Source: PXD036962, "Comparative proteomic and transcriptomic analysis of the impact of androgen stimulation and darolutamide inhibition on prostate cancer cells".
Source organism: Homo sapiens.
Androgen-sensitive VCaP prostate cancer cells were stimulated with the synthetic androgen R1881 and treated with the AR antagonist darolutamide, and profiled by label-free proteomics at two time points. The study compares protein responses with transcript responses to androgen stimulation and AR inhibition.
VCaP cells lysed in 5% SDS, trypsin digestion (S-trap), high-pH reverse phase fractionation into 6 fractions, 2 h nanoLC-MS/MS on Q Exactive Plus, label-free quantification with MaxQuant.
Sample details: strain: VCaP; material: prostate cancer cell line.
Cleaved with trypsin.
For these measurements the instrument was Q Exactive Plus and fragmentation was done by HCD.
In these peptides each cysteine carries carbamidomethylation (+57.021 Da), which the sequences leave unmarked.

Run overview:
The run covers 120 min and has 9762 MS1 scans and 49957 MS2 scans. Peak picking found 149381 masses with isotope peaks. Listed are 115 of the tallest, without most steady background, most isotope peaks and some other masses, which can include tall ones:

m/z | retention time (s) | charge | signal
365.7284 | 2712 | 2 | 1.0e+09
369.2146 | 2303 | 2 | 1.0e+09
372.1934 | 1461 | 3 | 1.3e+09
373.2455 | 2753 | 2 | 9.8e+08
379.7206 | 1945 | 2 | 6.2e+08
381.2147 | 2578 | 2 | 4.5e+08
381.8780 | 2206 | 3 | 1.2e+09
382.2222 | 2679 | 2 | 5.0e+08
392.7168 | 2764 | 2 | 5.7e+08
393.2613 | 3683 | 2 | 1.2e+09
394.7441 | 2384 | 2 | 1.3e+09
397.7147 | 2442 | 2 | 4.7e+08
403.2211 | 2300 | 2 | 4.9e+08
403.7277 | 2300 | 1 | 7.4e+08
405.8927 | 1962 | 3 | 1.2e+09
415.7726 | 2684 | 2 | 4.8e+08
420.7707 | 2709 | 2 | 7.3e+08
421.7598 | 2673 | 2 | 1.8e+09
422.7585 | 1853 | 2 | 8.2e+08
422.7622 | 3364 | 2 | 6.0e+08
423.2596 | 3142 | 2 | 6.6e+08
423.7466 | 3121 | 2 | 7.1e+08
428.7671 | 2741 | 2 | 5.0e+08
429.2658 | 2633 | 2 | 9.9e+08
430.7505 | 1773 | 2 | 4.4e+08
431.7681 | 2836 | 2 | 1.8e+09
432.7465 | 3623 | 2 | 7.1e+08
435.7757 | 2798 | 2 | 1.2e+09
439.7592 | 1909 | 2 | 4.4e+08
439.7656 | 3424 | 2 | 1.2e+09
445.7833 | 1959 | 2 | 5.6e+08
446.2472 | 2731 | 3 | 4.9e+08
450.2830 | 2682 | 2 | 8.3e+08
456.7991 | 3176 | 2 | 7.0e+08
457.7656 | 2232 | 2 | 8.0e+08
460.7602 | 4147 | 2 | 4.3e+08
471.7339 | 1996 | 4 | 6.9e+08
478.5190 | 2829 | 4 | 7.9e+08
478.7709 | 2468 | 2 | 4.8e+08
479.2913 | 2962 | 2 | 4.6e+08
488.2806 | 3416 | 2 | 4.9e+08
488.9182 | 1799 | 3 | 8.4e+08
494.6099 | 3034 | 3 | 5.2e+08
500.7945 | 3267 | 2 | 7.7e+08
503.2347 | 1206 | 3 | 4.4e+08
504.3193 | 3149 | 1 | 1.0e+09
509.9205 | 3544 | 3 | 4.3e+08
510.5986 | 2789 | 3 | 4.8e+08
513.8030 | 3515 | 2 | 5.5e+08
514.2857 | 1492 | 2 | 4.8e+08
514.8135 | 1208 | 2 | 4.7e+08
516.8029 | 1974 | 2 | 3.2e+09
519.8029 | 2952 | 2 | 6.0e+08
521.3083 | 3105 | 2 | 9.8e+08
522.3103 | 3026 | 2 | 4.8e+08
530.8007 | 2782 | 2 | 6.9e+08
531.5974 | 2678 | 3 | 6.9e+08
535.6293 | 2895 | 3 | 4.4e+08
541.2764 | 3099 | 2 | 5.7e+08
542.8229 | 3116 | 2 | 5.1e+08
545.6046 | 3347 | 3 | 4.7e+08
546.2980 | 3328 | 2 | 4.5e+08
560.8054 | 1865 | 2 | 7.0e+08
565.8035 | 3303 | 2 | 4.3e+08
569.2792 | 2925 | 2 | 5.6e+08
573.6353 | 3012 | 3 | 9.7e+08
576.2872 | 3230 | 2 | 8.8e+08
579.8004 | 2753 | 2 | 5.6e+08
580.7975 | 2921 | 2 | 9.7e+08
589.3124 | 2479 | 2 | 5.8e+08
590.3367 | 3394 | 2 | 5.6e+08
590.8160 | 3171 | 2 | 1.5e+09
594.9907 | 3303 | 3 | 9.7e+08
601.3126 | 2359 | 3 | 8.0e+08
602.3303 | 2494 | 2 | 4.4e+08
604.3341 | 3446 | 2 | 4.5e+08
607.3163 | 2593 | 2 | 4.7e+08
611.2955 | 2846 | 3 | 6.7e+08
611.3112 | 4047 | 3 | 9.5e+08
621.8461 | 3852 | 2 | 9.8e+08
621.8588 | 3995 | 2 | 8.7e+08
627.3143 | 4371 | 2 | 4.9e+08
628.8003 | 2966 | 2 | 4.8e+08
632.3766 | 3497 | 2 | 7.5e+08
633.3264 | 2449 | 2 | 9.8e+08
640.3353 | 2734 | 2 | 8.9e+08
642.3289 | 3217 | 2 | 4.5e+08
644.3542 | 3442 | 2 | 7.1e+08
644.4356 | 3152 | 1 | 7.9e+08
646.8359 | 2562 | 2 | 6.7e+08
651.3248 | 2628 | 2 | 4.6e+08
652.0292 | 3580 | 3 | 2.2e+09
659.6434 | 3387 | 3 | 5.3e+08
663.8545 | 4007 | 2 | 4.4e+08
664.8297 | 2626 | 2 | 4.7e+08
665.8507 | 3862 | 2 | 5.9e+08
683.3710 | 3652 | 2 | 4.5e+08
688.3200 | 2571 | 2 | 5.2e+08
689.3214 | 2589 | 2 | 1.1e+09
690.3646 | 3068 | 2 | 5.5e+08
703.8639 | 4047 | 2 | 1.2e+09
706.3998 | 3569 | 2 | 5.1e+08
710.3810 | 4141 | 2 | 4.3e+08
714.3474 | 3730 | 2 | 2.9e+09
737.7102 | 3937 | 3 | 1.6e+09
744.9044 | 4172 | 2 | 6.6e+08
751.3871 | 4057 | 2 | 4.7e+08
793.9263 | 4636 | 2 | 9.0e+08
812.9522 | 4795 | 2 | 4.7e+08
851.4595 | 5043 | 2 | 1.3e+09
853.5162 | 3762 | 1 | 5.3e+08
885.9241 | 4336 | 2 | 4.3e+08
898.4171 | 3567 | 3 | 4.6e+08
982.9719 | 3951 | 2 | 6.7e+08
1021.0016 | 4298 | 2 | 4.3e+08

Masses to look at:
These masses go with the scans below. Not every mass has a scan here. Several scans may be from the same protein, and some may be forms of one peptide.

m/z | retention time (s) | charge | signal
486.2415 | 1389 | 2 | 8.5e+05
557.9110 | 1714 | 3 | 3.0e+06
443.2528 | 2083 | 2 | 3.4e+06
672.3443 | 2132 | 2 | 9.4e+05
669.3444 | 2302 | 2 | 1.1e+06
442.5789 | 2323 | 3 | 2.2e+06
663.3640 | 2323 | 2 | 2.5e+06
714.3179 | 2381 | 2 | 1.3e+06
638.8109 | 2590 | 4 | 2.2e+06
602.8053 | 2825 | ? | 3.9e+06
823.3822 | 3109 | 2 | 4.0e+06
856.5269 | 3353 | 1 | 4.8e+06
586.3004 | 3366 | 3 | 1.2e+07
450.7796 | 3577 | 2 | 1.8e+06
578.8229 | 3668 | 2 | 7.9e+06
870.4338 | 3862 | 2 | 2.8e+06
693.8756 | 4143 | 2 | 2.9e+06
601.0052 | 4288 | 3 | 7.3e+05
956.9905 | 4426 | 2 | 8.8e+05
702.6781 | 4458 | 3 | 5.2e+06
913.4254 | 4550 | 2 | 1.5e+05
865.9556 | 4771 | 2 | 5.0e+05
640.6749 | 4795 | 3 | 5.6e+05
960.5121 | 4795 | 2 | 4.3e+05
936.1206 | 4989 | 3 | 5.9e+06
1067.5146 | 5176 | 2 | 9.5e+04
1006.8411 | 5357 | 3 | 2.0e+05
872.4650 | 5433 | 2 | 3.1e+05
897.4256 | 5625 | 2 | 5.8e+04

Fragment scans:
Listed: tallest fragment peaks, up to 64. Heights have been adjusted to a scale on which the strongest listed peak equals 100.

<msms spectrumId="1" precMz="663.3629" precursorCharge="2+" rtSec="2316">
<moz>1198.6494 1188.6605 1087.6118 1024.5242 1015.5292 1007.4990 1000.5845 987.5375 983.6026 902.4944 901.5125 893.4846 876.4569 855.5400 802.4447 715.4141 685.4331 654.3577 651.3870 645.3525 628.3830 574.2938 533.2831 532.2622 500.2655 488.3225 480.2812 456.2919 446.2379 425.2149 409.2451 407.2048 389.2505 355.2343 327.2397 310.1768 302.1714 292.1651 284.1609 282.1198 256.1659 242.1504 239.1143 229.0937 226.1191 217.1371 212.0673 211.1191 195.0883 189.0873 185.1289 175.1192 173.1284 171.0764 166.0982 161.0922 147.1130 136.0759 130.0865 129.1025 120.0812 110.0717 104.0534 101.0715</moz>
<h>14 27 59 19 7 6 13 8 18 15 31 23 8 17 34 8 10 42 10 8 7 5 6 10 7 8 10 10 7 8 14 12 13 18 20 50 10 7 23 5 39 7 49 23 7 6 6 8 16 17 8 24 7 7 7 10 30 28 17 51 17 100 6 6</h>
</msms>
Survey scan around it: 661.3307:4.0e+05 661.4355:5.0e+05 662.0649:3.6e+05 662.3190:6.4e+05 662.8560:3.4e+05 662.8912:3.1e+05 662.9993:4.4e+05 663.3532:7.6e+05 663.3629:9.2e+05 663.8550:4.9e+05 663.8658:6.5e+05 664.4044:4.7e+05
Fragment annotation: y1 at 175.1192, y6 at 628.3830, y7 at 715.4141, y8 at 802.4447, y9 at 901.5125, y10 at 1000.5845, y11 at 1087.6118, y12 at 1188.6605, b2 at 239.1143, b4 at 425.2149, y4-18 at 456.2919, b4-18 at 407.2048, a2 at 211.1191, precursor-18^2 at 654.3577, PSV internal at 284.1609, H immonium at 110.0717
Likeliest peptide: HTSVVSSGPSVLR
Estimated probability: 99%
Other possibilities: none close

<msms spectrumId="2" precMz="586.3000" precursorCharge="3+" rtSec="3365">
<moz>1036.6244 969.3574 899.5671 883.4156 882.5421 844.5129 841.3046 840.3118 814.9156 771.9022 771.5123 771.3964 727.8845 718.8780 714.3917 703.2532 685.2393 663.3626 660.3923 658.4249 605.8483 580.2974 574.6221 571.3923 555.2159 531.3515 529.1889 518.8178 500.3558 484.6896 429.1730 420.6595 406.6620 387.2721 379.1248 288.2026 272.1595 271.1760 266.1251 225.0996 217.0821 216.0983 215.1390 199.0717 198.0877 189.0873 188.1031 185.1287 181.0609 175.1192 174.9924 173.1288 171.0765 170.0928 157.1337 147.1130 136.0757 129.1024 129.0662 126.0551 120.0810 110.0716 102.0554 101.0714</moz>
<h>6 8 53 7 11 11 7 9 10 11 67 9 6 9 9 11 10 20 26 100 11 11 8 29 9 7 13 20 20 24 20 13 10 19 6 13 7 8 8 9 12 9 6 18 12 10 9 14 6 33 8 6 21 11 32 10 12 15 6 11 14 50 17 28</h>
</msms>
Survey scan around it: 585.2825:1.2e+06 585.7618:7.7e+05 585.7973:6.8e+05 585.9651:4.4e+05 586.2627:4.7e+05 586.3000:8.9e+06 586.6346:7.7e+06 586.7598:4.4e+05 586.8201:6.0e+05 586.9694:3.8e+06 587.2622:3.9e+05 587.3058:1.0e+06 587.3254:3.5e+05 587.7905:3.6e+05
Fragment annotation: y1 at 175.1192, y2 at 288.2026, y3 at 387.2721, y4 at 500.3558, y5 at 571.3923, y6 at 658.4249, y7 at 771.5123, y8 at 899.5671, y9 at 1036.6244, y9^2 at 518.8178, y11^2 at 605.8483, y12^2 at 663.3626, y13^2 at 727.8845, y14^2 at 771.3964, y15^2 at 814.9156, b2 at 216.0983, y2-17 at 271.1760, y8-17 at 882.5421, y13-18^2 at 718.8780, b2-18 at 198.0877, b2-17 at 199.0717, b5-18 at 529.1889, b7-18 at 703.2532, b8-18 at 840.3118, b8-18^2 at 420.6595, b9-17 at 969.3574, b9-18^2 at 484.6896, a1 at 101.0714, a2 at 188.1031, precursor-18^3 at 580.2974, AL-28 internal at 157.1337, AL internal at 185.1287, SE-28 internal at 189.0873, SE internal at 217.0821, SH internal at 225.0996, HQ internal at 266.1251, ISA internal at 272.1595, E immonium at 102.0554, H immonium at 110.0716, y14^2 13C at 771.9022
Likeliest peptide: QSSEDSSHQISALVLR
Estimated probability: 99%
Other possibilities: none close

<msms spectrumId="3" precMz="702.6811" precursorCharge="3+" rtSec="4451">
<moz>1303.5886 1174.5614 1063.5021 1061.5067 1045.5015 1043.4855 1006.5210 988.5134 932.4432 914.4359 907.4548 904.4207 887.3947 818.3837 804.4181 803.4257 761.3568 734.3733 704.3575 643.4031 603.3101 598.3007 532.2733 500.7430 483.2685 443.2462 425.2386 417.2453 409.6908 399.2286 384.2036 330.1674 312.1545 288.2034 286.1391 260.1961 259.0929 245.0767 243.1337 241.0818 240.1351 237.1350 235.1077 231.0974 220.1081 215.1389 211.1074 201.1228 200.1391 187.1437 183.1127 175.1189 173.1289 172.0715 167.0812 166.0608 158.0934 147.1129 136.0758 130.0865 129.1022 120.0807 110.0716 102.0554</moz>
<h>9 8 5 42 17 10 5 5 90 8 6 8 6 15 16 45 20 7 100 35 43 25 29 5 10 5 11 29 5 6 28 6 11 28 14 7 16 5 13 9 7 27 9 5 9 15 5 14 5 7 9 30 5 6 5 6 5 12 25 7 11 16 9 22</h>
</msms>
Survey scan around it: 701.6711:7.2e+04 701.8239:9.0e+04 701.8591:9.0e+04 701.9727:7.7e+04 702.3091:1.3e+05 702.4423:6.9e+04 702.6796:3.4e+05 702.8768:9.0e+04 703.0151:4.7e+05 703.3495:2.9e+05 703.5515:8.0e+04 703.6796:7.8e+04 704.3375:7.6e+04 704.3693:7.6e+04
Fragment annotation: y1 at 175.1189, y2 at 288.2034, y3 at 417.2453, y4 at 532.2733, y5 at 603.3101, y6 at 704.3575, y7 at 803.4257, y9 at 1061.5067, b2 at 237.1350, b3 at 384.2036, b4 at 483.2685, b5 at 598.3007, b6 at 761.3568, b7 at 818.3837, b7^2 at 409.6908, b9 at 1045.5015, b10 at 1174.5614, b11 at 1303.5886, y1-17 at 158.0934, GN internal at 172.0715, VT-28 internal at 173.1289, VT-18 internal at 183.1127, VT internal at 201.1228, IE-28 internal at 215.1389, EE-28 internal at 231.0974, EE-18 internal at 241.0818, IE internal at 243.1337, DE internal at 245.0767, EE internal at 259.0929, EVT-18 internal at 312.1545, EVT internal at 330.1674, E immonium at 102.0554, H immonium at 110.0716, F immonium at 120.0807, Y immonium at 136.0758
Likeliest peptide: VHFVDYGNIEEVTADELR
Estimated probability: 99%
Other possibilities: none close

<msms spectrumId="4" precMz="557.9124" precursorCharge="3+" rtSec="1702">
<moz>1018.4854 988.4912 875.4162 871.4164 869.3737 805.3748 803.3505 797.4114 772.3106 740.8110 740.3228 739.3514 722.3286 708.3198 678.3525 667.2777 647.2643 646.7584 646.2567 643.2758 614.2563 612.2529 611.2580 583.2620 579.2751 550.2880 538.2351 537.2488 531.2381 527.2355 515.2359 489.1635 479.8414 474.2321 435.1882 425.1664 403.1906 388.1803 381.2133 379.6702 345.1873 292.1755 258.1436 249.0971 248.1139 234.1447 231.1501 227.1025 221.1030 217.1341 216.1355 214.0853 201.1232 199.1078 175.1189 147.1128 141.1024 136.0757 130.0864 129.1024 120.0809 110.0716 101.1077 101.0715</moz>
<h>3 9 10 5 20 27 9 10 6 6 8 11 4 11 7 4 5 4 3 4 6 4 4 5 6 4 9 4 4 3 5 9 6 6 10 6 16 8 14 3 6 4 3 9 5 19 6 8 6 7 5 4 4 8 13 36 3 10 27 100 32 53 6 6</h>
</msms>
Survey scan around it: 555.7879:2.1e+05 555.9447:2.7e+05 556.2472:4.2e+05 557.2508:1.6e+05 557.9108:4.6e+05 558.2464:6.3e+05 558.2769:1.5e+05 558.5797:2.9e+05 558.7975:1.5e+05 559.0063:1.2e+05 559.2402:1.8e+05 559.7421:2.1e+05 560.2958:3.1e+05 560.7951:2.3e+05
Fragment annotation: y1 at 147.1128, y2 at 234.1447, y3 at 381.2133, y5 at 643.2758, y6 at 772.3106, y7 at 869.3737, y7^2 at 435.1882, b4 at 538.2351, b6 at 803.3505, b10^2 at 646.2567, y1-18 at 129.1024, y1-17 at 130.0864, y2-18 at 216.1355, y5-64 at 579.2751, y6-64 at 708.3198, y7-64 at 805.3748, y7-64^2 at 403.1906, b4-64 at 474.2321, b6-64 at 739.3514, a1 at 101.1077, PEM[Oxidation]D internal at 489.1635, Q immonium at 101.0715, H immonium at 110.0716, F immonium at 120.0809, b10^2 13C at 646.7584, b10^2 13C2 at 647.2643
Likeliest peptide: KFM[Oxidation]DQHPEM[Oxidation]DFSK
Estimated probability: 99%
Other possibilities: none close

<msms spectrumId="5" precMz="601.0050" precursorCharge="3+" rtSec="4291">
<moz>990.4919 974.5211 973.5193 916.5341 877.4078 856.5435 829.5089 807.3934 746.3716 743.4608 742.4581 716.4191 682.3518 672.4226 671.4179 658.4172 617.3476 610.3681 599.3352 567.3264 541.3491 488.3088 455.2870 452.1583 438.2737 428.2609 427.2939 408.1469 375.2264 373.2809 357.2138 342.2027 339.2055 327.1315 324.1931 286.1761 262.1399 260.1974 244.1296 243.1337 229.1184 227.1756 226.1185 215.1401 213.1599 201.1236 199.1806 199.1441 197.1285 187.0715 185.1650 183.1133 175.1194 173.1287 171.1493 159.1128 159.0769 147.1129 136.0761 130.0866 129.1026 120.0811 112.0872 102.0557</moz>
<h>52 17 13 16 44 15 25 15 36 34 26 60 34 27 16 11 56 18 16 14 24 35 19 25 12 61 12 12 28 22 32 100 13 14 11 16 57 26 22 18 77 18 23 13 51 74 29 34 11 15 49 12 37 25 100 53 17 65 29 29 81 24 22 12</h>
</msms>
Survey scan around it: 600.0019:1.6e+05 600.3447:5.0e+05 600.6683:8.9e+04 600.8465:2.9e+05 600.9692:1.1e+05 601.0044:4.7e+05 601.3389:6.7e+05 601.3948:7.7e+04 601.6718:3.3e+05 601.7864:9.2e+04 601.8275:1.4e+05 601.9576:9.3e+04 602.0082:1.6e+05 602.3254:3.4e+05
Fragment annotation: y1 at 147.1129, y2 at 262.1399, y3 at 375.2264, y4 at 488.3088, y5 at 617.3476, y6 at 716.4191, y7 at 829.5089, y8 at 916.5341, b2 at 199.1441, y1-18 at 129.1026, y1-17 at 130.0866, y2-18 at 244.1296, y3-18 at 357.2138, y5-18 at 599.3352, a2 at 171.1493, a3 at 286.1761, LVE-18 internal at 324.1931, LVE internal at 342.2027, LVEL internal at 455.2870, E immonium at 102.0557
Likeliest peptide: VVDKLENSSLVELIDK
Estimated probability: 99%
Other possibilities: none close

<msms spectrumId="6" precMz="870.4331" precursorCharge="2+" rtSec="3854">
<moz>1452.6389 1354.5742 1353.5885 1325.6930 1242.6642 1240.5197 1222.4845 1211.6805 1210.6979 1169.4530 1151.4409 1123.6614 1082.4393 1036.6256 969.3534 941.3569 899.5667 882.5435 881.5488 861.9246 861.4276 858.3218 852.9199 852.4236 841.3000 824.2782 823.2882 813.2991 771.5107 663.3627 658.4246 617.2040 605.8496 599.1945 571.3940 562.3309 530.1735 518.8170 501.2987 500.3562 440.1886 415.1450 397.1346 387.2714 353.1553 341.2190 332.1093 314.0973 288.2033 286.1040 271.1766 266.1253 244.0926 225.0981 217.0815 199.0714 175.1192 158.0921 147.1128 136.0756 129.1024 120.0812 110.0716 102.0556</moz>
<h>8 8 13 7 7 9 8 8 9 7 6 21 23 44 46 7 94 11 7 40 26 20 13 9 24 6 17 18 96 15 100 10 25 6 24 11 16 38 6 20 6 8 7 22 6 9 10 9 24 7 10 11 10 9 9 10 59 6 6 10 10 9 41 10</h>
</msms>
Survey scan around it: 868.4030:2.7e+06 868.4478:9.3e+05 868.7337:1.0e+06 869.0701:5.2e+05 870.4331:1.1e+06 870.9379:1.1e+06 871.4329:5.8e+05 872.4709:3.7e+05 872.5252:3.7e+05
Compared with scan 2, the neutral mass is about 17.03 Da lighter. Recurring here: scan 2's y5, y6, y7, y8, y9, y9^2, y11^2 and y12^2. Moved by the same mass: that scan's b2 to 199.0714.
Fragment annotation: y1 at 175.1192, y2 at 288.2033, y3 at 387.2714, y4 at 500.3562, y5 at 571.3940, y6 at 658.4246, y7 at 771.5107, y8 at 899.5667, y9 at 1036.6256, y9^2 at 518.8170, y10 at 1123.6614, y10^2 at 562.3309, y11 at 1210.6979, y11^2 at 605.8496, y12^2 at 663.3627, b2 at 199.0714, b3 at 286.1040, b4 at 415.1450, b5 at 530.1735, b6 at 617.2040, b8 at 841.3000, b9 at 969.3534, b10 at 1082.4393, b12 at 1240.5197, b13 at 1353.5885, y1-17 at 158.0921, y2-17 at 271.1766, y8-18 at 881.5488, y8-17 at 882.5435, b4-18 at 397.1346, b6-18 at 599.1945, b8-18 at 823.2882, b8-17 at 824.2782, a8 at 813.2991, a9 at 941.3569, precursor-18^2 at 861.4276, precursor-17^2 at 861.9246, SE internal at 217.0815, SH internal at 225.0981, HQ internal at 266.1253, SED-18 internal at 314.0973, SED internal at 332.1093, SHQ internal at 353.1553, SSHQ internal at 440.1886, E immonium at 102.0556, H immonium at 110.0716
Likeliest peptide: [Gln->pyro-Glu]-QSSEDSSHQISALVLR
Estimated probability: 99%
Other possibilities: none close

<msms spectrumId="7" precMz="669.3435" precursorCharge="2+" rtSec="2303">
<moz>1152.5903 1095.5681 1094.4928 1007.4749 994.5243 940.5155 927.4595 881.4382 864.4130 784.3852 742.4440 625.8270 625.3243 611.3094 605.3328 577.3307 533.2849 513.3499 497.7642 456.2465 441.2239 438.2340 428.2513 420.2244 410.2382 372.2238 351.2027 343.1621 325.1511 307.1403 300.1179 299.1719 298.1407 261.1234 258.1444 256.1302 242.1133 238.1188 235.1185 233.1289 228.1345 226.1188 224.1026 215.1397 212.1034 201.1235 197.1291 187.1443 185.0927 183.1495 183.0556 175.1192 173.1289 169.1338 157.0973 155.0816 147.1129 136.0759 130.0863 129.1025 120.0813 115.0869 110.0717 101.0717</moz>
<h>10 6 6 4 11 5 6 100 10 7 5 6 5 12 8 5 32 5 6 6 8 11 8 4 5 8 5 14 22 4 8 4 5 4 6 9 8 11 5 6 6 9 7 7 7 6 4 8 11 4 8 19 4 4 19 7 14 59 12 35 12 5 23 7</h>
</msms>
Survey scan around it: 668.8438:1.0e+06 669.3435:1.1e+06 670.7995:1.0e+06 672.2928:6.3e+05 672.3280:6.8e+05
Fragment annotation: y1 at 175.1192, y4 at 533.2849, y6 at 784.3852, y7 at 881.4382, y7^2 at 441.2239, y8 at 994.5243, y8^2 at 497.7642, y9 at 1095.5681, y10 at 1152.5903, y11^2 at 625.3243, b2 at 185.0927, b3 at 242.1133, b4 at 343.1621, b5 at 456.2465, y7-17 at 864.4130, b3-18 at 224.1026, b4-18 at 325.1511, b5-18 at 438.2340, a2 at 157.0973, a5 at 428.2513, PG internal at 155.0816, TL-28 internal at 187.1443, TL-18 internal at 197.1291, PN internal at 212.1034, TL internal at 215.1397, HP internal at 235.1185, PGT-18 internal at 238.1188, PGT internal at 256.1302, H immonium at 110.0717, F immonium at 120.0813, y11^2 13C at 625.8270
Likeliest peptide: SPGTLPNHPNFR at M+1
Estimated probability: 99%
Other possibilities: none close

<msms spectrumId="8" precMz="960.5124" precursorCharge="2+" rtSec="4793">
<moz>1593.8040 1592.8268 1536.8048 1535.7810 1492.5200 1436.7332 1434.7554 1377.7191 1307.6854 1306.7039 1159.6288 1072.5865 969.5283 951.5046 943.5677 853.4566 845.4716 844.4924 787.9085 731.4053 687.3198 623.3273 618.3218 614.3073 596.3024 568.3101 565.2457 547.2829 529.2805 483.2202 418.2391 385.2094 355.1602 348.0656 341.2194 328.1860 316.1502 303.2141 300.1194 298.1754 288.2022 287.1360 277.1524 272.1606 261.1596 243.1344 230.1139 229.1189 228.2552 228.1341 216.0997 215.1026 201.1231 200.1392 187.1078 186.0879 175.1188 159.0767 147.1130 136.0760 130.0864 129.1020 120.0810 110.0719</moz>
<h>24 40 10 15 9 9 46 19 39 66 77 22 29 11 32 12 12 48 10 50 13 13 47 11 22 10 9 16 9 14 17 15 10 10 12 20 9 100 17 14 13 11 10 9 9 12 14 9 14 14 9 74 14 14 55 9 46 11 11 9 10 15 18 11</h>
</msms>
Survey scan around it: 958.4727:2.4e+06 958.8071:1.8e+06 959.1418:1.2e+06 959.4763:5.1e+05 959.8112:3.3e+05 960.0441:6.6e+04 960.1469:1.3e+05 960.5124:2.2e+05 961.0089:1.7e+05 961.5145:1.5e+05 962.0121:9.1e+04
Fragment annotation: y1 at 175.1188, y2 at 303.2141, y3 at 418.2391, y4 at 547.2829, y5 at 618.3218, y6 at 731.4053, y7 at 844.4924, y8 at 943.5677, y9 at 1072.5865, y10 at 1159.6288, y11 at 1306.7039, y12 at 1377.7191, y13 at 1434.7554, y14 at 1535.7810, y15 at 1592.8268, y16^2 at 853.4566, b2 at 215.1026, b3 at 328.1860, b4 at 385.2094, b7 at 614.3073, y4-18 at 529.2805, y15-18^2 at 787.9085, b7-18 at 596.3024, a2 at 187.1078, precursor-18^2 at 951.5046, GT internal at 159.0767, EV-28 internal at 201.1231, GTG internal at 216.0997, EV internal at 229.1189, TGA internal at 230.1139, LGT internal at 272.1606, GTGA internal at 287.1360, SEV internal at 316.1502, F immonium at 120.0810
Likeliest peptide: DVLGTGAFSEVILAEDKR
Estimated probability: 99%
Other possibilities: none close

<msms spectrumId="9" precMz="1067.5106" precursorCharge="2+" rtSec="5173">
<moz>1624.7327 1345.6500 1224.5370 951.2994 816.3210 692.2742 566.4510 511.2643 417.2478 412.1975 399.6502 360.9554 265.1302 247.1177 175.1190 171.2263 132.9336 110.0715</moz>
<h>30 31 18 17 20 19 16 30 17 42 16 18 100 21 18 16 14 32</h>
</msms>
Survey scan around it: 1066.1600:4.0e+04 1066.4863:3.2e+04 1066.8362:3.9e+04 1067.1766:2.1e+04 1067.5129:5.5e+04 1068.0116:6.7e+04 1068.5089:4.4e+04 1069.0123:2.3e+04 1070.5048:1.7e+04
Fragment annotation: y1 at 175.1190, y3 at 417.2478, y12 at 1345.6500, b2 at 265.1302, b3 at 412.1975, b4 at 511.2643, b2-18 at 247.1177, H immonium at 110.0715
Likeliest peptide: [Formyl]-VHFVDYGNIEEVTADELR
Estimated probability: 40%
Other possibilities: none close

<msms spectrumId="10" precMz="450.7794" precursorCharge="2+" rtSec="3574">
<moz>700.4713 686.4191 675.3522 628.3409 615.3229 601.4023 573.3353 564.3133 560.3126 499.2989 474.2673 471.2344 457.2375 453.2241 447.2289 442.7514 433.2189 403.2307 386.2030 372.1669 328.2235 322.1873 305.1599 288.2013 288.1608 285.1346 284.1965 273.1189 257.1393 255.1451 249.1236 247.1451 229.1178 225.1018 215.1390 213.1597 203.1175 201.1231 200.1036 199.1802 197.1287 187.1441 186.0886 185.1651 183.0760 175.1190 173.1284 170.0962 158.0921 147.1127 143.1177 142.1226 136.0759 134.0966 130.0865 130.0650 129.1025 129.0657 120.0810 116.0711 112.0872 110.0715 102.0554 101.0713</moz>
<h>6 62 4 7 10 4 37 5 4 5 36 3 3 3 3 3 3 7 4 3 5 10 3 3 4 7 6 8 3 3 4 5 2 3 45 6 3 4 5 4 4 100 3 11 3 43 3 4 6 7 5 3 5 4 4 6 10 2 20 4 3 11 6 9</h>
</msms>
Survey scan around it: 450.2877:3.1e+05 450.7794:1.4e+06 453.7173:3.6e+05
Fragment annotation: y1 at 175.1190, y3 at 403.2307, y4 at 474.2673, y5 at 573.3353, y6 at 686.4191, b2 at 215.1390, b3 at 328.2235, y1-17 at 158.0921, y2-17 at 273.1189, y3-17 at 386.2030, y4-17 at 457.2375, b2-18 at 197.1287, a2 at 187.1441, LV-28 internal at 185.1651, ID-28 internal at 201.1231, LV internal at 213.1597, ID internal at 229.1178, LVA internal at 284.1965, R-17 immonium at 112.0872
Likeliest peptide: TLLVAIDR
Estimated probability: 99%
Other possibilities: none close

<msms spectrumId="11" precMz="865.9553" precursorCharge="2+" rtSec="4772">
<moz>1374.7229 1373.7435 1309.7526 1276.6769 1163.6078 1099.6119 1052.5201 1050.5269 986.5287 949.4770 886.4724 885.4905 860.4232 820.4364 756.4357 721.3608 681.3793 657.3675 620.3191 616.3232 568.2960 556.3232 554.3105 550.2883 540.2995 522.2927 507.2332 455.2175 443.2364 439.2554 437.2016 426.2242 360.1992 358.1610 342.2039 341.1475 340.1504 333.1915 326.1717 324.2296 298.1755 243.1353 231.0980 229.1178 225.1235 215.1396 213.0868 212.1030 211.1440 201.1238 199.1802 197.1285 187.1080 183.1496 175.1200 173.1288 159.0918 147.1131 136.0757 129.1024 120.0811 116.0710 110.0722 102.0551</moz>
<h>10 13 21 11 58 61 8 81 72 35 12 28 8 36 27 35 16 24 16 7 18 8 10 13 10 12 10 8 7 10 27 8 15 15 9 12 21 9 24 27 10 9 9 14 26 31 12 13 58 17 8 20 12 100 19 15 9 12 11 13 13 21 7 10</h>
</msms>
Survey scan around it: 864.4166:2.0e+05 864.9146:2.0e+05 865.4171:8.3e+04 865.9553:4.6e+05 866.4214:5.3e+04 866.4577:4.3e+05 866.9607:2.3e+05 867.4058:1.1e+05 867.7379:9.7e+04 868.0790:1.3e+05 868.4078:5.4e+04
Fragment annotation: y1 at 175.1200, y3 at 360.1992, y4 at 507.2332, y5 at 620.3191, y6 at 721.3608, y7 at 820.4364, y8 at 949.4770, y9 at 1050.5269, y10 at 1163.6078, y11 at 1276.6769, y12 at 1373.7435, b2 at 243.1353, b3 at 358.1610, b4 at 455.2175, b5 at 568.2960, b6 at 681.3793, y4-64 at 443.2364, y5-64 at 556.3232, y6-64 at 657.3675, y7-64 at 756.4357, y9-64 at 986.5287, y10-64 at 1099.6119, y12-64 at 1309.7526, b2-18 at 225.1235, b3-18 at 340.1504, b4-18 at 437.2016, b5-18 at 550.2883, a1 at 102.0551, a2 at 215.1396, a5 at 540.2995, PIL internal at 324.2296, LDP internal at 326.1717, LDPI internal at 439.2554
Likeliest peptide: ELDPILTEVTLM[Oxidation]NAR
Estimated probability: 99%
Other possibilities: none close

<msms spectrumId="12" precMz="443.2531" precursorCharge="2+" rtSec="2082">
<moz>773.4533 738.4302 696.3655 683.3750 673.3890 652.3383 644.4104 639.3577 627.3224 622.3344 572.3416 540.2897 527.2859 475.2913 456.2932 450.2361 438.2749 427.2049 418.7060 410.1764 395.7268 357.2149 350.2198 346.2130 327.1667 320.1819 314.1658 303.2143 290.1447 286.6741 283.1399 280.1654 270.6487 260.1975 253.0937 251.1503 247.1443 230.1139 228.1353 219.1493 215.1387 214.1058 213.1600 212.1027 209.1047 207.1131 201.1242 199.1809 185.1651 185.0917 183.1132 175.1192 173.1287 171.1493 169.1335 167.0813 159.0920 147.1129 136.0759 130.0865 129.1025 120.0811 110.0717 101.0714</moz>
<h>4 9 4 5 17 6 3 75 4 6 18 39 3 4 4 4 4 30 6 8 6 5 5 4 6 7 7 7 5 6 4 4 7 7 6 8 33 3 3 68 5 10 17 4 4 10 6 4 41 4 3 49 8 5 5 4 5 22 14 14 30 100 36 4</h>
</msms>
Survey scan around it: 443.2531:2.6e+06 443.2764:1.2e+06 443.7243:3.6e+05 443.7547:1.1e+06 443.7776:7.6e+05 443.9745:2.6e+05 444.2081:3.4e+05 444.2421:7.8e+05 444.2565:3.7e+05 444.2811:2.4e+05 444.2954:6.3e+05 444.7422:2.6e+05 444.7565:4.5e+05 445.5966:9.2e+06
Fragment annotation: y1 at 175.1192, y2 at 290.1447, y3 at 427.2049, y4 at 540.2897, y4^2 at 270.6487, y5 at 639.3577, y5^2 at 320.1819, y6 at 738.4302, b2 at 247.1443, b3 at 346.2130, y3-17 at 410.1764, y5-17 at 622.3344, a2 at 219.1493, VI-28 internal at 185.1651, VI internal at 213.1600, IH internal at 251.1503, HD internal at 253.0937, VIH internal at 350.2198, H immonium at 110.0717, F immonium at 120.0811
Likeliest peptide: FVVIHDR
Estimated probability: 99%
Other possibilities: none close

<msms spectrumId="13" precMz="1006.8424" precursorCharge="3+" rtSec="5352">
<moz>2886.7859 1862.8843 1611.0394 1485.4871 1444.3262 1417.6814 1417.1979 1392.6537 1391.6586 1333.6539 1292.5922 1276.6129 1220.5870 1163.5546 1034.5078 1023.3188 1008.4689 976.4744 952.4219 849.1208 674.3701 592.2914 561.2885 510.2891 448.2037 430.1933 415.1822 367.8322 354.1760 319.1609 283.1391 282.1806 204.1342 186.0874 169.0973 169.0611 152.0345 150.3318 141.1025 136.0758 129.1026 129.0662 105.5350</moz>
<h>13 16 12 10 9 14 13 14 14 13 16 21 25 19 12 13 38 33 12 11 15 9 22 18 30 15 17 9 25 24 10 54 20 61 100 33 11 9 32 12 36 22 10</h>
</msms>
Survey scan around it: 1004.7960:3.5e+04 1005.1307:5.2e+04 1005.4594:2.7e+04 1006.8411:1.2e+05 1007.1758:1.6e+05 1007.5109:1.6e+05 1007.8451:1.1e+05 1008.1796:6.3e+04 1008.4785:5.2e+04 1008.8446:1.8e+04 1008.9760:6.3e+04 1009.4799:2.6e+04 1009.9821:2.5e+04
Fragment annotation: y2 at 204.1342, y3 at 319.1609, y4 at 448.2037, y5 at 561.2885, y6 at 674.3701, y9 at 1034.5078, y10 at 1163.5546, y11 at 1292.5922, y12 at 1391.6586, y22^2 at 1276.6129, y25^2 at 1417.1979, b2 at 186.0874, b3 at 283.1391, b4 at 354.1760, y1-18 at 129.1026, y4-18 at 430.1933, b2-17 at 169.0611, b22-18^2 at 1220.5870, PA-28 internal at 141.1025, PA internal at 169.0973, PAI internal at 282.1806, IDGE internal at 415.1822, PAIID internal at 510.2891, Y immonium at 136.0758, y12 13C at 1392.6537
Likeliest peptide: GQPAIIDGELYNEVKVEESSWLIEDGK
Estimated probability: 99%
Other possibilities: none close

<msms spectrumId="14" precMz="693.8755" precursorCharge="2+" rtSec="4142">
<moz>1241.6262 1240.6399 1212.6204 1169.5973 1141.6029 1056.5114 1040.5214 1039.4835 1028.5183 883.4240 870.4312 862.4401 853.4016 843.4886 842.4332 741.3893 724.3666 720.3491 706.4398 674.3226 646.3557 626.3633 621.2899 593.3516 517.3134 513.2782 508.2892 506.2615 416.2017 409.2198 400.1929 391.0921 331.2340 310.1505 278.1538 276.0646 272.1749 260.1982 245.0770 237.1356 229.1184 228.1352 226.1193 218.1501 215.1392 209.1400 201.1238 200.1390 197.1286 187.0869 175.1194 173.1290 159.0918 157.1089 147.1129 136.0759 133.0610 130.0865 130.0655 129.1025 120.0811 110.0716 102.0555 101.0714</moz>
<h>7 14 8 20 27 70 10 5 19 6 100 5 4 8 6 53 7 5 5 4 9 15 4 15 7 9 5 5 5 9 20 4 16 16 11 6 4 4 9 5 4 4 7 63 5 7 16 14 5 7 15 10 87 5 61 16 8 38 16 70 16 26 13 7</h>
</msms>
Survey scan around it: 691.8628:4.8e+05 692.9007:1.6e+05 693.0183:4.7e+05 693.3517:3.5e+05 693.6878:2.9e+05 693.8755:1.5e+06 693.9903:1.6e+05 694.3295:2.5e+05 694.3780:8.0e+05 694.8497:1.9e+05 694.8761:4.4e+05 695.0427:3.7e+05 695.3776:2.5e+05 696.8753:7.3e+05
Fragment annotation: y1 at 147.1129, y2 at 218.1501, y3 at 331.2340, y4 at 517.3134, y5 at 646.3557, b3 at 400.1929, b4 at 513.2782, b5 at 626.3633, b6 at 741.3893, b7 at 870.4312, b8 at 1056.5114, b9 at 1169.5973, b10 at 1240.6399, y1-18 at 129.1025, y1-17 at 130.0865, y2-18 at 200.1390, y2-17 at 201.1238, y10-18 at 1212.6204, b6-17 at 724.3666, b7-17 at 853.4016, b8-17 at 1039.4835, a7 at 842.4332, a8 at 1028.5183, a9 at 1141.6029, DL internal at 229.1184, DE internal at 245.0770, Q immonium at 101.0714, E immonium at 102.0555, W immonium at 159.0918
Likeliest peptide: RQDLIDEWIAK
Estimated probability: 99%
Other possibilities: none close

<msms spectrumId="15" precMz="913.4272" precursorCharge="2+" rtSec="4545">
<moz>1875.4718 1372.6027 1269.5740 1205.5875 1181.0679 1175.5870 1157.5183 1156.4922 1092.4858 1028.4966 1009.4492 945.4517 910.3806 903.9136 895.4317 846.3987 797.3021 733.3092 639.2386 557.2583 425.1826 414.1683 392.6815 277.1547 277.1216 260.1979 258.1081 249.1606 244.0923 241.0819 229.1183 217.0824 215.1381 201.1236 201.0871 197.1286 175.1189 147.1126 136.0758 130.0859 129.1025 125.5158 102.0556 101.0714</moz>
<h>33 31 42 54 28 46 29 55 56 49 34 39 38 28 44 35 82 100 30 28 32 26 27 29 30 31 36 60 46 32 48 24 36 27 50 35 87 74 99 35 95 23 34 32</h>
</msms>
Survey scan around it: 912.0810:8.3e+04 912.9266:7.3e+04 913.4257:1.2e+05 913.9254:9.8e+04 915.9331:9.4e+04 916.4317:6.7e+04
Fragment annotation: y1 at 175.1189, y5 at 639.2386, y7 at 797.3021, y8 at 910.3806, y9 at 1009.4492, y10 at 1156.4922, y11 at 1269.5740, b2 at 201.0871, b5 at 557.2583, y7-64 at 733.3092, E immonium at 102.0556
Likeliest peptide: AEENLLM[Oxidation]VLGTDM[Oxidation]SDR
Estimated probability: 90%
Other possibilities: none close

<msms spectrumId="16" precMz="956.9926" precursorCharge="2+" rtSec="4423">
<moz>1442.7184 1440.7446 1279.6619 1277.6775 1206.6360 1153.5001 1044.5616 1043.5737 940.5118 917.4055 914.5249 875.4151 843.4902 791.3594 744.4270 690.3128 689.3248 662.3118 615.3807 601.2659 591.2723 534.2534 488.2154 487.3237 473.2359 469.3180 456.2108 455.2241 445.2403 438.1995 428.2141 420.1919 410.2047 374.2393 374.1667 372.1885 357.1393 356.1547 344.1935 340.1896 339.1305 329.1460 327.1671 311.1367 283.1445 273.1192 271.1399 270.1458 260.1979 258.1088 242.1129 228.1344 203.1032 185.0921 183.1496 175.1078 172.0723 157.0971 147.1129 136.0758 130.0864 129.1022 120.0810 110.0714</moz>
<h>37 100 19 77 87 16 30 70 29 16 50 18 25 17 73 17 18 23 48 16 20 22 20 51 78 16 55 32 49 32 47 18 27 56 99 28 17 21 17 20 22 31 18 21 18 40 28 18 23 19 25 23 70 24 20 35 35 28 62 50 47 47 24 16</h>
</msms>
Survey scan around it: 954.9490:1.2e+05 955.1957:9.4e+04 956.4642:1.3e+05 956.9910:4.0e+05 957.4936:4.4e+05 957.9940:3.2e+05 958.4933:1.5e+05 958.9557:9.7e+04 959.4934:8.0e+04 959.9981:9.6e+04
Fragment annotation: y1 at 147.1129, y2 at 260.1979, y3 at 374.2393, y4 at 487.3237, y5 at 615.3807, y6 at 744.4270, y7 at 843.4902, y8 at 914.5249, y9 at 1043.5737, y10 at 1206.6360, y11 at 1277.6775, y12 at 1440.7446, b2 at 203.1032, b4 at 374.1667, b5 at 473.2359, y1-18 at 129.1022, y1-17 at 130.0864, b2-18 at 185.0921, b3-18 at 242.1129, b4-18 at 356.1547, b4-17 at 357.1393, b5-18 at 455.2241, b5-17 at 456.2108, b7-18 at 689.3248, b7-17 at 690.3128, a2 at 175.1078, a5 at 445.2403, GN internal at 172.0723, LN internal at 228.1344, EQ internal at 258.1088, GNV internal at 271.1399, TGN internal at 273.1192, TGNV internal at 372.1885, AVEQ internal at 428.2141, Y immonium at 136.0758
Likeliest peptide: TTGNVYAYEAVEQLNIK
Estimated probability: 99%
Other possibilities: none close

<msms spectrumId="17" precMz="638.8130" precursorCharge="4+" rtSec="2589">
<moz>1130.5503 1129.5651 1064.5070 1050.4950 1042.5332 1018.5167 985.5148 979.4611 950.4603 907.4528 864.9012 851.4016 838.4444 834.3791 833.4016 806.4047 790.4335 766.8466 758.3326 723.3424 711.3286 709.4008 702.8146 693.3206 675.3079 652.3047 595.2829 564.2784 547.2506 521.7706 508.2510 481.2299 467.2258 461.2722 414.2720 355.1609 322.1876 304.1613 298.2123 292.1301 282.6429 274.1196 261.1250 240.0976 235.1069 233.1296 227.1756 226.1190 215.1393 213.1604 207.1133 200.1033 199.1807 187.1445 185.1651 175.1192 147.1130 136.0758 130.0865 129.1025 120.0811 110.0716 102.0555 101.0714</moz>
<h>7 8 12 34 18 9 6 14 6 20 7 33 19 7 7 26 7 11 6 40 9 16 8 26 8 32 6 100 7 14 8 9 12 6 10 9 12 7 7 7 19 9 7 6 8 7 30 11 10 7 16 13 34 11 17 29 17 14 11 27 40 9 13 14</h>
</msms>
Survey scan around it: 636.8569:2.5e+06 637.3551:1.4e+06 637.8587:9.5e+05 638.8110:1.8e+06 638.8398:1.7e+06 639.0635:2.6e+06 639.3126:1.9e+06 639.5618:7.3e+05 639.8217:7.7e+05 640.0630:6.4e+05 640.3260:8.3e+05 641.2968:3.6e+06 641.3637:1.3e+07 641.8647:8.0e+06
Fragment annotation: y1 at 175.1192, y2 at 304.1613, y3 at 467.2258, y4 at 564.2784, y4^2 at 282.6429, y5 at 693.3206, y6 at 806.4047, y7 at 907.4528, b11^2 at 702.8146, b12^2 at 766.8466, y4-17 at 547.2506, y5-18 at 675.3079, b12-17^2 at 758.3326, b14-18^2 at 864.9012, PQE internal at 355.1609, Q immonium at 101.0714, E immonium at 102.0555, Y immonium at 136.0758
Likeliest peptide: KM[Oxidation]QQENM[Oxidation]KPQEQLTLEPYER
Estimated probability: 90%
Other possibilities: none close

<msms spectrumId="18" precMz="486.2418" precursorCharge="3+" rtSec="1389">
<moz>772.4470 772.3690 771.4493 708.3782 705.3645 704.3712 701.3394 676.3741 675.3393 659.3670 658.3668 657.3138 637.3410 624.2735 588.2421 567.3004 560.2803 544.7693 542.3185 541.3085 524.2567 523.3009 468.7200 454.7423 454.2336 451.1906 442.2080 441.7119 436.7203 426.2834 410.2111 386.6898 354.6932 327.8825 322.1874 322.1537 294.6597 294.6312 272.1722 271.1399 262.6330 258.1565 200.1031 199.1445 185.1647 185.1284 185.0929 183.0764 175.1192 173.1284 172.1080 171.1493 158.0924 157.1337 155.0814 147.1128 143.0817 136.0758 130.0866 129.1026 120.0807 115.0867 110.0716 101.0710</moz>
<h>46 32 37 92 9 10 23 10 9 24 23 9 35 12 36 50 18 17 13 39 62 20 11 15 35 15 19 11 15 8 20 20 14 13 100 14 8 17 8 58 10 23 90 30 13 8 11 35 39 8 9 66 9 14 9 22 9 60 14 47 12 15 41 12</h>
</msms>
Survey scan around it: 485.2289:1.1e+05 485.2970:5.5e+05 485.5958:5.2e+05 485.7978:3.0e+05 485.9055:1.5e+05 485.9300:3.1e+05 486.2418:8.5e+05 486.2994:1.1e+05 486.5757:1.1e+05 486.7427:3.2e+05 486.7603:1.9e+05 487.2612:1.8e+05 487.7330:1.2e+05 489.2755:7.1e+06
Fragment annotation: y1 at 175.1192, y5 at 624.2735, b2 at 258.1565, b5 at 541.3085, b6 at 704.3712, b9^2 at 524.2567, y1-17 at 158.0924, y5-64 at 560.2803, b5-18 at 523.3009, a6 at 676.3741, Q immonium at 101.0710, Y immonium at 136.0758
Likeliest peptide: RTPVSYQNTM[Oxidation]SR at M+1
Estimated probability: 99%
Other possibilities: none close

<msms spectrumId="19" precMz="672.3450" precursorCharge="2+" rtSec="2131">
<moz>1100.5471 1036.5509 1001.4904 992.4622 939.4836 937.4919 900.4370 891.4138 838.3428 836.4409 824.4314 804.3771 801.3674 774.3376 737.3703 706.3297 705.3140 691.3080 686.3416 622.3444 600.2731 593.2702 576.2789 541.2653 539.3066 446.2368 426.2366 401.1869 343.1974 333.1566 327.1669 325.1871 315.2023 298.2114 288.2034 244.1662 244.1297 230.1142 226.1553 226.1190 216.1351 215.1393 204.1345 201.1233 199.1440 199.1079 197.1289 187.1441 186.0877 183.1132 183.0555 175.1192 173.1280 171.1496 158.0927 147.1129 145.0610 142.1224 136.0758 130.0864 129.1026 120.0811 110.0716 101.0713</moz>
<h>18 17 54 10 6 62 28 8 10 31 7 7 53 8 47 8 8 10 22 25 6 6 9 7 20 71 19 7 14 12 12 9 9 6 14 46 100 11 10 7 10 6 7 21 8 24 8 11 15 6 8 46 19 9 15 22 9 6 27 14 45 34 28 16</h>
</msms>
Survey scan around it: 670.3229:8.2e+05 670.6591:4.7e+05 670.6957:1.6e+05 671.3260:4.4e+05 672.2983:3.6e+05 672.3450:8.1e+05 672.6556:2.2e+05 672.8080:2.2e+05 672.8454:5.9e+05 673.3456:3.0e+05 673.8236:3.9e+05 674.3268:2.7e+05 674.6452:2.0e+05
Fragment annotation: y1 at 175.1192, y2 at 288.2034, y5 at 539.3066, y6 at 686.3416, y7 at 801.3674, y7^2 at 401.1869, y8 at 900.4370, y9 at 1001.4904, y10 at 1100.5471, b2 at 145.0610, b3 at 244.1297, b4 at 343.1974, y1-17 at 158.0927, y6-64 at 622.3444, y7-64 at 737.3703, y8-64 at 836.4409, y9-64 at 937.4919, y10-64 at 1036.5509, b3-18 at 226.1190, b4-18 at 325.1871, b5-18 at 426.2366, b12-18^2 at 576.2789, a3 at 216.1351, a4 at 315.2023, H immonium at 110.0716
Likeliest peptide: SGVVTVDM[Oxidation]GGHIR
Estimated probability: 99%
Other possibilities: none close

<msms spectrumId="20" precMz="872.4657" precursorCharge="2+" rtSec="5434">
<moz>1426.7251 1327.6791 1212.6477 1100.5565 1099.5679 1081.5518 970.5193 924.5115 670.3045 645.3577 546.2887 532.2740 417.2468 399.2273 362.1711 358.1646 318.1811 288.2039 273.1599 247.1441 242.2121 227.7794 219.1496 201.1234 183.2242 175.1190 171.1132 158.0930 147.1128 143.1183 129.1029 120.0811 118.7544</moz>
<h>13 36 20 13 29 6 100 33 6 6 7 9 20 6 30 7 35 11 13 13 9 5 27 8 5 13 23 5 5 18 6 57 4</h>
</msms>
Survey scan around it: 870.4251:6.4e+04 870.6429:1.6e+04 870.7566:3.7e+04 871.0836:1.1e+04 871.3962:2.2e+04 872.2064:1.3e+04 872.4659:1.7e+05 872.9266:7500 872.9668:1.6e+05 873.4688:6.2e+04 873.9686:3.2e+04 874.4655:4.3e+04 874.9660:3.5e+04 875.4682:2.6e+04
Fragment annotation: y1 at 175.1190, y2 at 288.2039, y8 at 970.5193, y12 at 1426.7251, b2 at 171.1132, b3 at 318.1811, b4 at 417.2468, b5 at 532.2740, b6 at 645.3577, b10 at 1099.5679, b11 at 1212.6477, b12 at 1327.6791, y1-17 at 158.0930, b10-18 at 1081.5518, a2 at 143.1183, VF-28 internal at 219.1496, VF internal at 247.1441, FVD internal at 362.1711, F immonium at 120.0811
Likeliest peptide: AVFVDLEPT[Formyl]VIDEIR
Estimated probability: 85%
Other possibilities: none close

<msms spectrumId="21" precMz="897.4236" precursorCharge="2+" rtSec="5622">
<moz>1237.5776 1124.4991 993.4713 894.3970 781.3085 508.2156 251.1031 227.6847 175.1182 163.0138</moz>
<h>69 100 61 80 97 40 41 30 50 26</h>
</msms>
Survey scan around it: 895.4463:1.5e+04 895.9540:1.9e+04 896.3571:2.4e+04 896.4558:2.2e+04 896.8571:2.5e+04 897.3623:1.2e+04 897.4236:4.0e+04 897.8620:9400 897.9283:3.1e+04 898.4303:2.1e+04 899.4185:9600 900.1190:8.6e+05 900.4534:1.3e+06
Compared with scan 15, this peptide measures about 32.01 Da lighter. Recurring here: that scan's y1. Moved by the same mass: scan 15's y10 to 1124.4991, y11 to 1237.5776.
Fragment annotation: y1 at 175.1182, y4 at 508.2156, y7 at 781.3085, y8 at 894.3970, y9 at 993.4713, y10 at 1124.4991, y11 at 1237.5776
Likeliest peptide: AEENLLMVLGTDMSDR
Estimated probability: 90%
Other possibilities: none close

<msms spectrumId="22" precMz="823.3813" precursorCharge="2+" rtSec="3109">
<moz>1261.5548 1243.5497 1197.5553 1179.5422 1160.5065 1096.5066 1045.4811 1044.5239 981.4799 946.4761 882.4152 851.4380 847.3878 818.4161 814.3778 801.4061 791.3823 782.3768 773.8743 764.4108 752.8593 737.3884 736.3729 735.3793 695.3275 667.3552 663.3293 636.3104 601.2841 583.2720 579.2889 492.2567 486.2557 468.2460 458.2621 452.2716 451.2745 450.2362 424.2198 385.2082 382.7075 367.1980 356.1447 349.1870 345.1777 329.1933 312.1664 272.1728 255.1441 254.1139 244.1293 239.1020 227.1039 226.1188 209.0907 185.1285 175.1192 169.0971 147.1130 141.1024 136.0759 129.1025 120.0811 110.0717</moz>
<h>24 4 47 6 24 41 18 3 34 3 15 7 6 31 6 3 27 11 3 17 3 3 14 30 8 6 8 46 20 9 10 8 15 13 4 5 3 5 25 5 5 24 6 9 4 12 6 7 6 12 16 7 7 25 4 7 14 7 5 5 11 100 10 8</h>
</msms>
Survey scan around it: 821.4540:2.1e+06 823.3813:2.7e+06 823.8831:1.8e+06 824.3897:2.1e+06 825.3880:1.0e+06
Fragment annotation: y1 at 175.1192, y2 at 272.1728, y3 at 329.1933, y4 at 492.2567, y5 at 579.2889, y6 at 636.3104, y7 at 735.3793, y8 at 882.4152, y9 at 1045.4811, y10 at 1160.5065, y11 at 1261.5548, y12^2 at 695.3275, b3 at 385.2082, b4 at 486.2557, b5 at 601.2841, y2-17 at 255.1441, y3-17 at 312.1664, y8-64 at 818.4161, y9-64 at 981.4799, y10-64 at 1096.5066, y11-64 at 1197.5553, y11-18 at 1243.5497, y12-64^2 at 663.3293, b2-18 at 239.1020, b3-18 at 367.1980, b4-18 at 468.2460, b5-18 at 583.2720, b7-64 at 847.3878, a4 at 458.2621, precursor-64^2 at 791.3823, precursor-18^2 at 814.3778, VGS-18 internal at 226.1188, VGS internal at 244.1293, DKT internal at 345.1777, Y immonium at 136.0759
Likeliest peptide: [Formyl]-IDKTDYM[Oxidation]VGSYGPR
Estimated probability: 90%
Other possibilities: none close

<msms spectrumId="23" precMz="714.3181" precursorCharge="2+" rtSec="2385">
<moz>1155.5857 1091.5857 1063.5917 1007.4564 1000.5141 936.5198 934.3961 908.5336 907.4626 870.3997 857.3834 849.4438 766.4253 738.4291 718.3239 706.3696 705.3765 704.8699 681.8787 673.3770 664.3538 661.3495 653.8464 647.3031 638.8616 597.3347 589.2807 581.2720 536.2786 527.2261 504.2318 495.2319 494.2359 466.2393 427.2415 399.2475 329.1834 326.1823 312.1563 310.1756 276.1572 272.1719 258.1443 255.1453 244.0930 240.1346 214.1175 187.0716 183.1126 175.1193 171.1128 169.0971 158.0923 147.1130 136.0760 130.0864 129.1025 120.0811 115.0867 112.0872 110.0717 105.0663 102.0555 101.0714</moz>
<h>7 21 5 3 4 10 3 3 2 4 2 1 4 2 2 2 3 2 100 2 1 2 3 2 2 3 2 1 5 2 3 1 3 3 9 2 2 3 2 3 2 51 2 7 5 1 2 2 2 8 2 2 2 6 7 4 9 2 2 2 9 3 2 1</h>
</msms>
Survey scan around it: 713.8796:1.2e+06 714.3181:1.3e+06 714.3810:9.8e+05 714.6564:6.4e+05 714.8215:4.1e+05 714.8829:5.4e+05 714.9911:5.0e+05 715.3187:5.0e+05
Fragment annotation: y1 at 147.1130, y2 at 310.1756, y5 at 718.3239, y7 at 934.3961, b2 at 187.0716, b3 at 244.0930, b5 at 494.2359, b6 at 581.2720, b8 at 857.3834, y1-18 at 129.1025, y1-17 at 130.0864, y7-64 at 870.3997, y8-64 at 1007.4564, y8-18^2 at 527.2261, a5 at 466.2393, E immonium at 102.0555, H immonium at 110.0717, F immonium at 120.0811, Y immonium at 136.0760
Likeliest peptide: ADGLHSEFM[Oxidation]NYK
Estimated probability: 90%
Other possibilities: none close

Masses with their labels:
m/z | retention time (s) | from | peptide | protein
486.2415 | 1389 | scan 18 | RTPVSYQNTM[Oxidation]SR at M+1 | NCOR1
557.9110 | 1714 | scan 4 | KFM[Oxidation]DQHPEM[Oxidation]DFSK | NUDC
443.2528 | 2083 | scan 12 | FVVIHDR | DMAP1
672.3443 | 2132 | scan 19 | SGVVTVDM[Oxidation]GGHIR | VWA8
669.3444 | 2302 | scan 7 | SPGTLPNHPNFR at M+1 | TDRD1
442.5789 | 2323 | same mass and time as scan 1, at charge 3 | HTSVVSSGPSVLR | NCOR1
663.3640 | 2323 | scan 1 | HTSVVSSGPSVLR | NCOR1
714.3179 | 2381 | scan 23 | ADGLHSEFM[Oxidation]NYK | LRCH1
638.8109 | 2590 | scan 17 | KM[Oxidation]QQENM[Oxidation]KPQEQLTLEPYER | FBL
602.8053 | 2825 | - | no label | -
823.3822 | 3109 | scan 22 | [Formyl]-IDKTDYM[Oxidation]VGSYGPR | ARHGDIA
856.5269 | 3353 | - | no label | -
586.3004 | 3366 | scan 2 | QSSEDSSHQISALVLR | RABEP1
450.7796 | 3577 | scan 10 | TLLVAIDR | SIDT2
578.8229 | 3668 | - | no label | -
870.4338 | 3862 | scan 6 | [Gln->pyro-Glu]-QSSEDSSHQISALVLR | RABEP1
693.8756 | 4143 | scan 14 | RQDLIDEWIAK | KAT7
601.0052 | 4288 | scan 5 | VVDKLENSSLVELIDK | TDRD1
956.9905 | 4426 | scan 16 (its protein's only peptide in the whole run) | TTGNVYAYEAVEQLNIK | PPIL2 (rests on one peptide)
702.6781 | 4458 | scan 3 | VHFVDYGNIEEVTADELR | TDRD1
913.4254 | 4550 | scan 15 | AEENLLM[Oxidation]VLGTDM[Oxidation]SDR | COG4
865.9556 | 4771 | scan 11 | ELDPILTEVTLM[Oxidation]NAR | COG4
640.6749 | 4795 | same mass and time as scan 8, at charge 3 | DVLGTGAFSEVILAEDKR | CAMK1
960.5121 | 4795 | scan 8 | DVLGTGAFSEVILAEDKR | CAMK1
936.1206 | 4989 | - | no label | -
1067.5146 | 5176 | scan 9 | [Formyl]-VHFVDYGNIEEVTADELR (only a guess) | TDRD1, if the peptide is right
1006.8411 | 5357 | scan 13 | GQPAIIDGELYNEVKVEESSWLIEDGK | NUDC
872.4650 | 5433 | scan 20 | AVFVDLEPT[Formyl]VIDEIR | TUBA4A
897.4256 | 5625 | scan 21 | AEENLLMVLGTDMSDR | COG4

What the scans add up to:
- Scans 1 and 18: 2 peptides of Nuclear receptor corepressor 1 (NCOR1, O75376). These scans cover residues 1448-1460 and 1483-1494 of its 2440 residues.
- Scans 3, 5 and 7: 3 peptides of Tudor domain-containing protein 1 (TDRD1, Q9BXT4). These scans cover residues 43-54, 640-655 and 795-812 of its 1180 residues. Scan 9 may belong here too.
- Scans 4 and 13: 2 peptides of Nuclear migration protein nudC (NUDC, Q9Y266). These scans cover residues 213-239 and 315-327 of its 331 residues.
- Scans 11, 15 and 21: 2 peptides of Conserved oligomeric Golgi complex subunit 4 (COG4, Q9H9E3). These scans cover residues 247-262 and 351-365 of its 785 residues.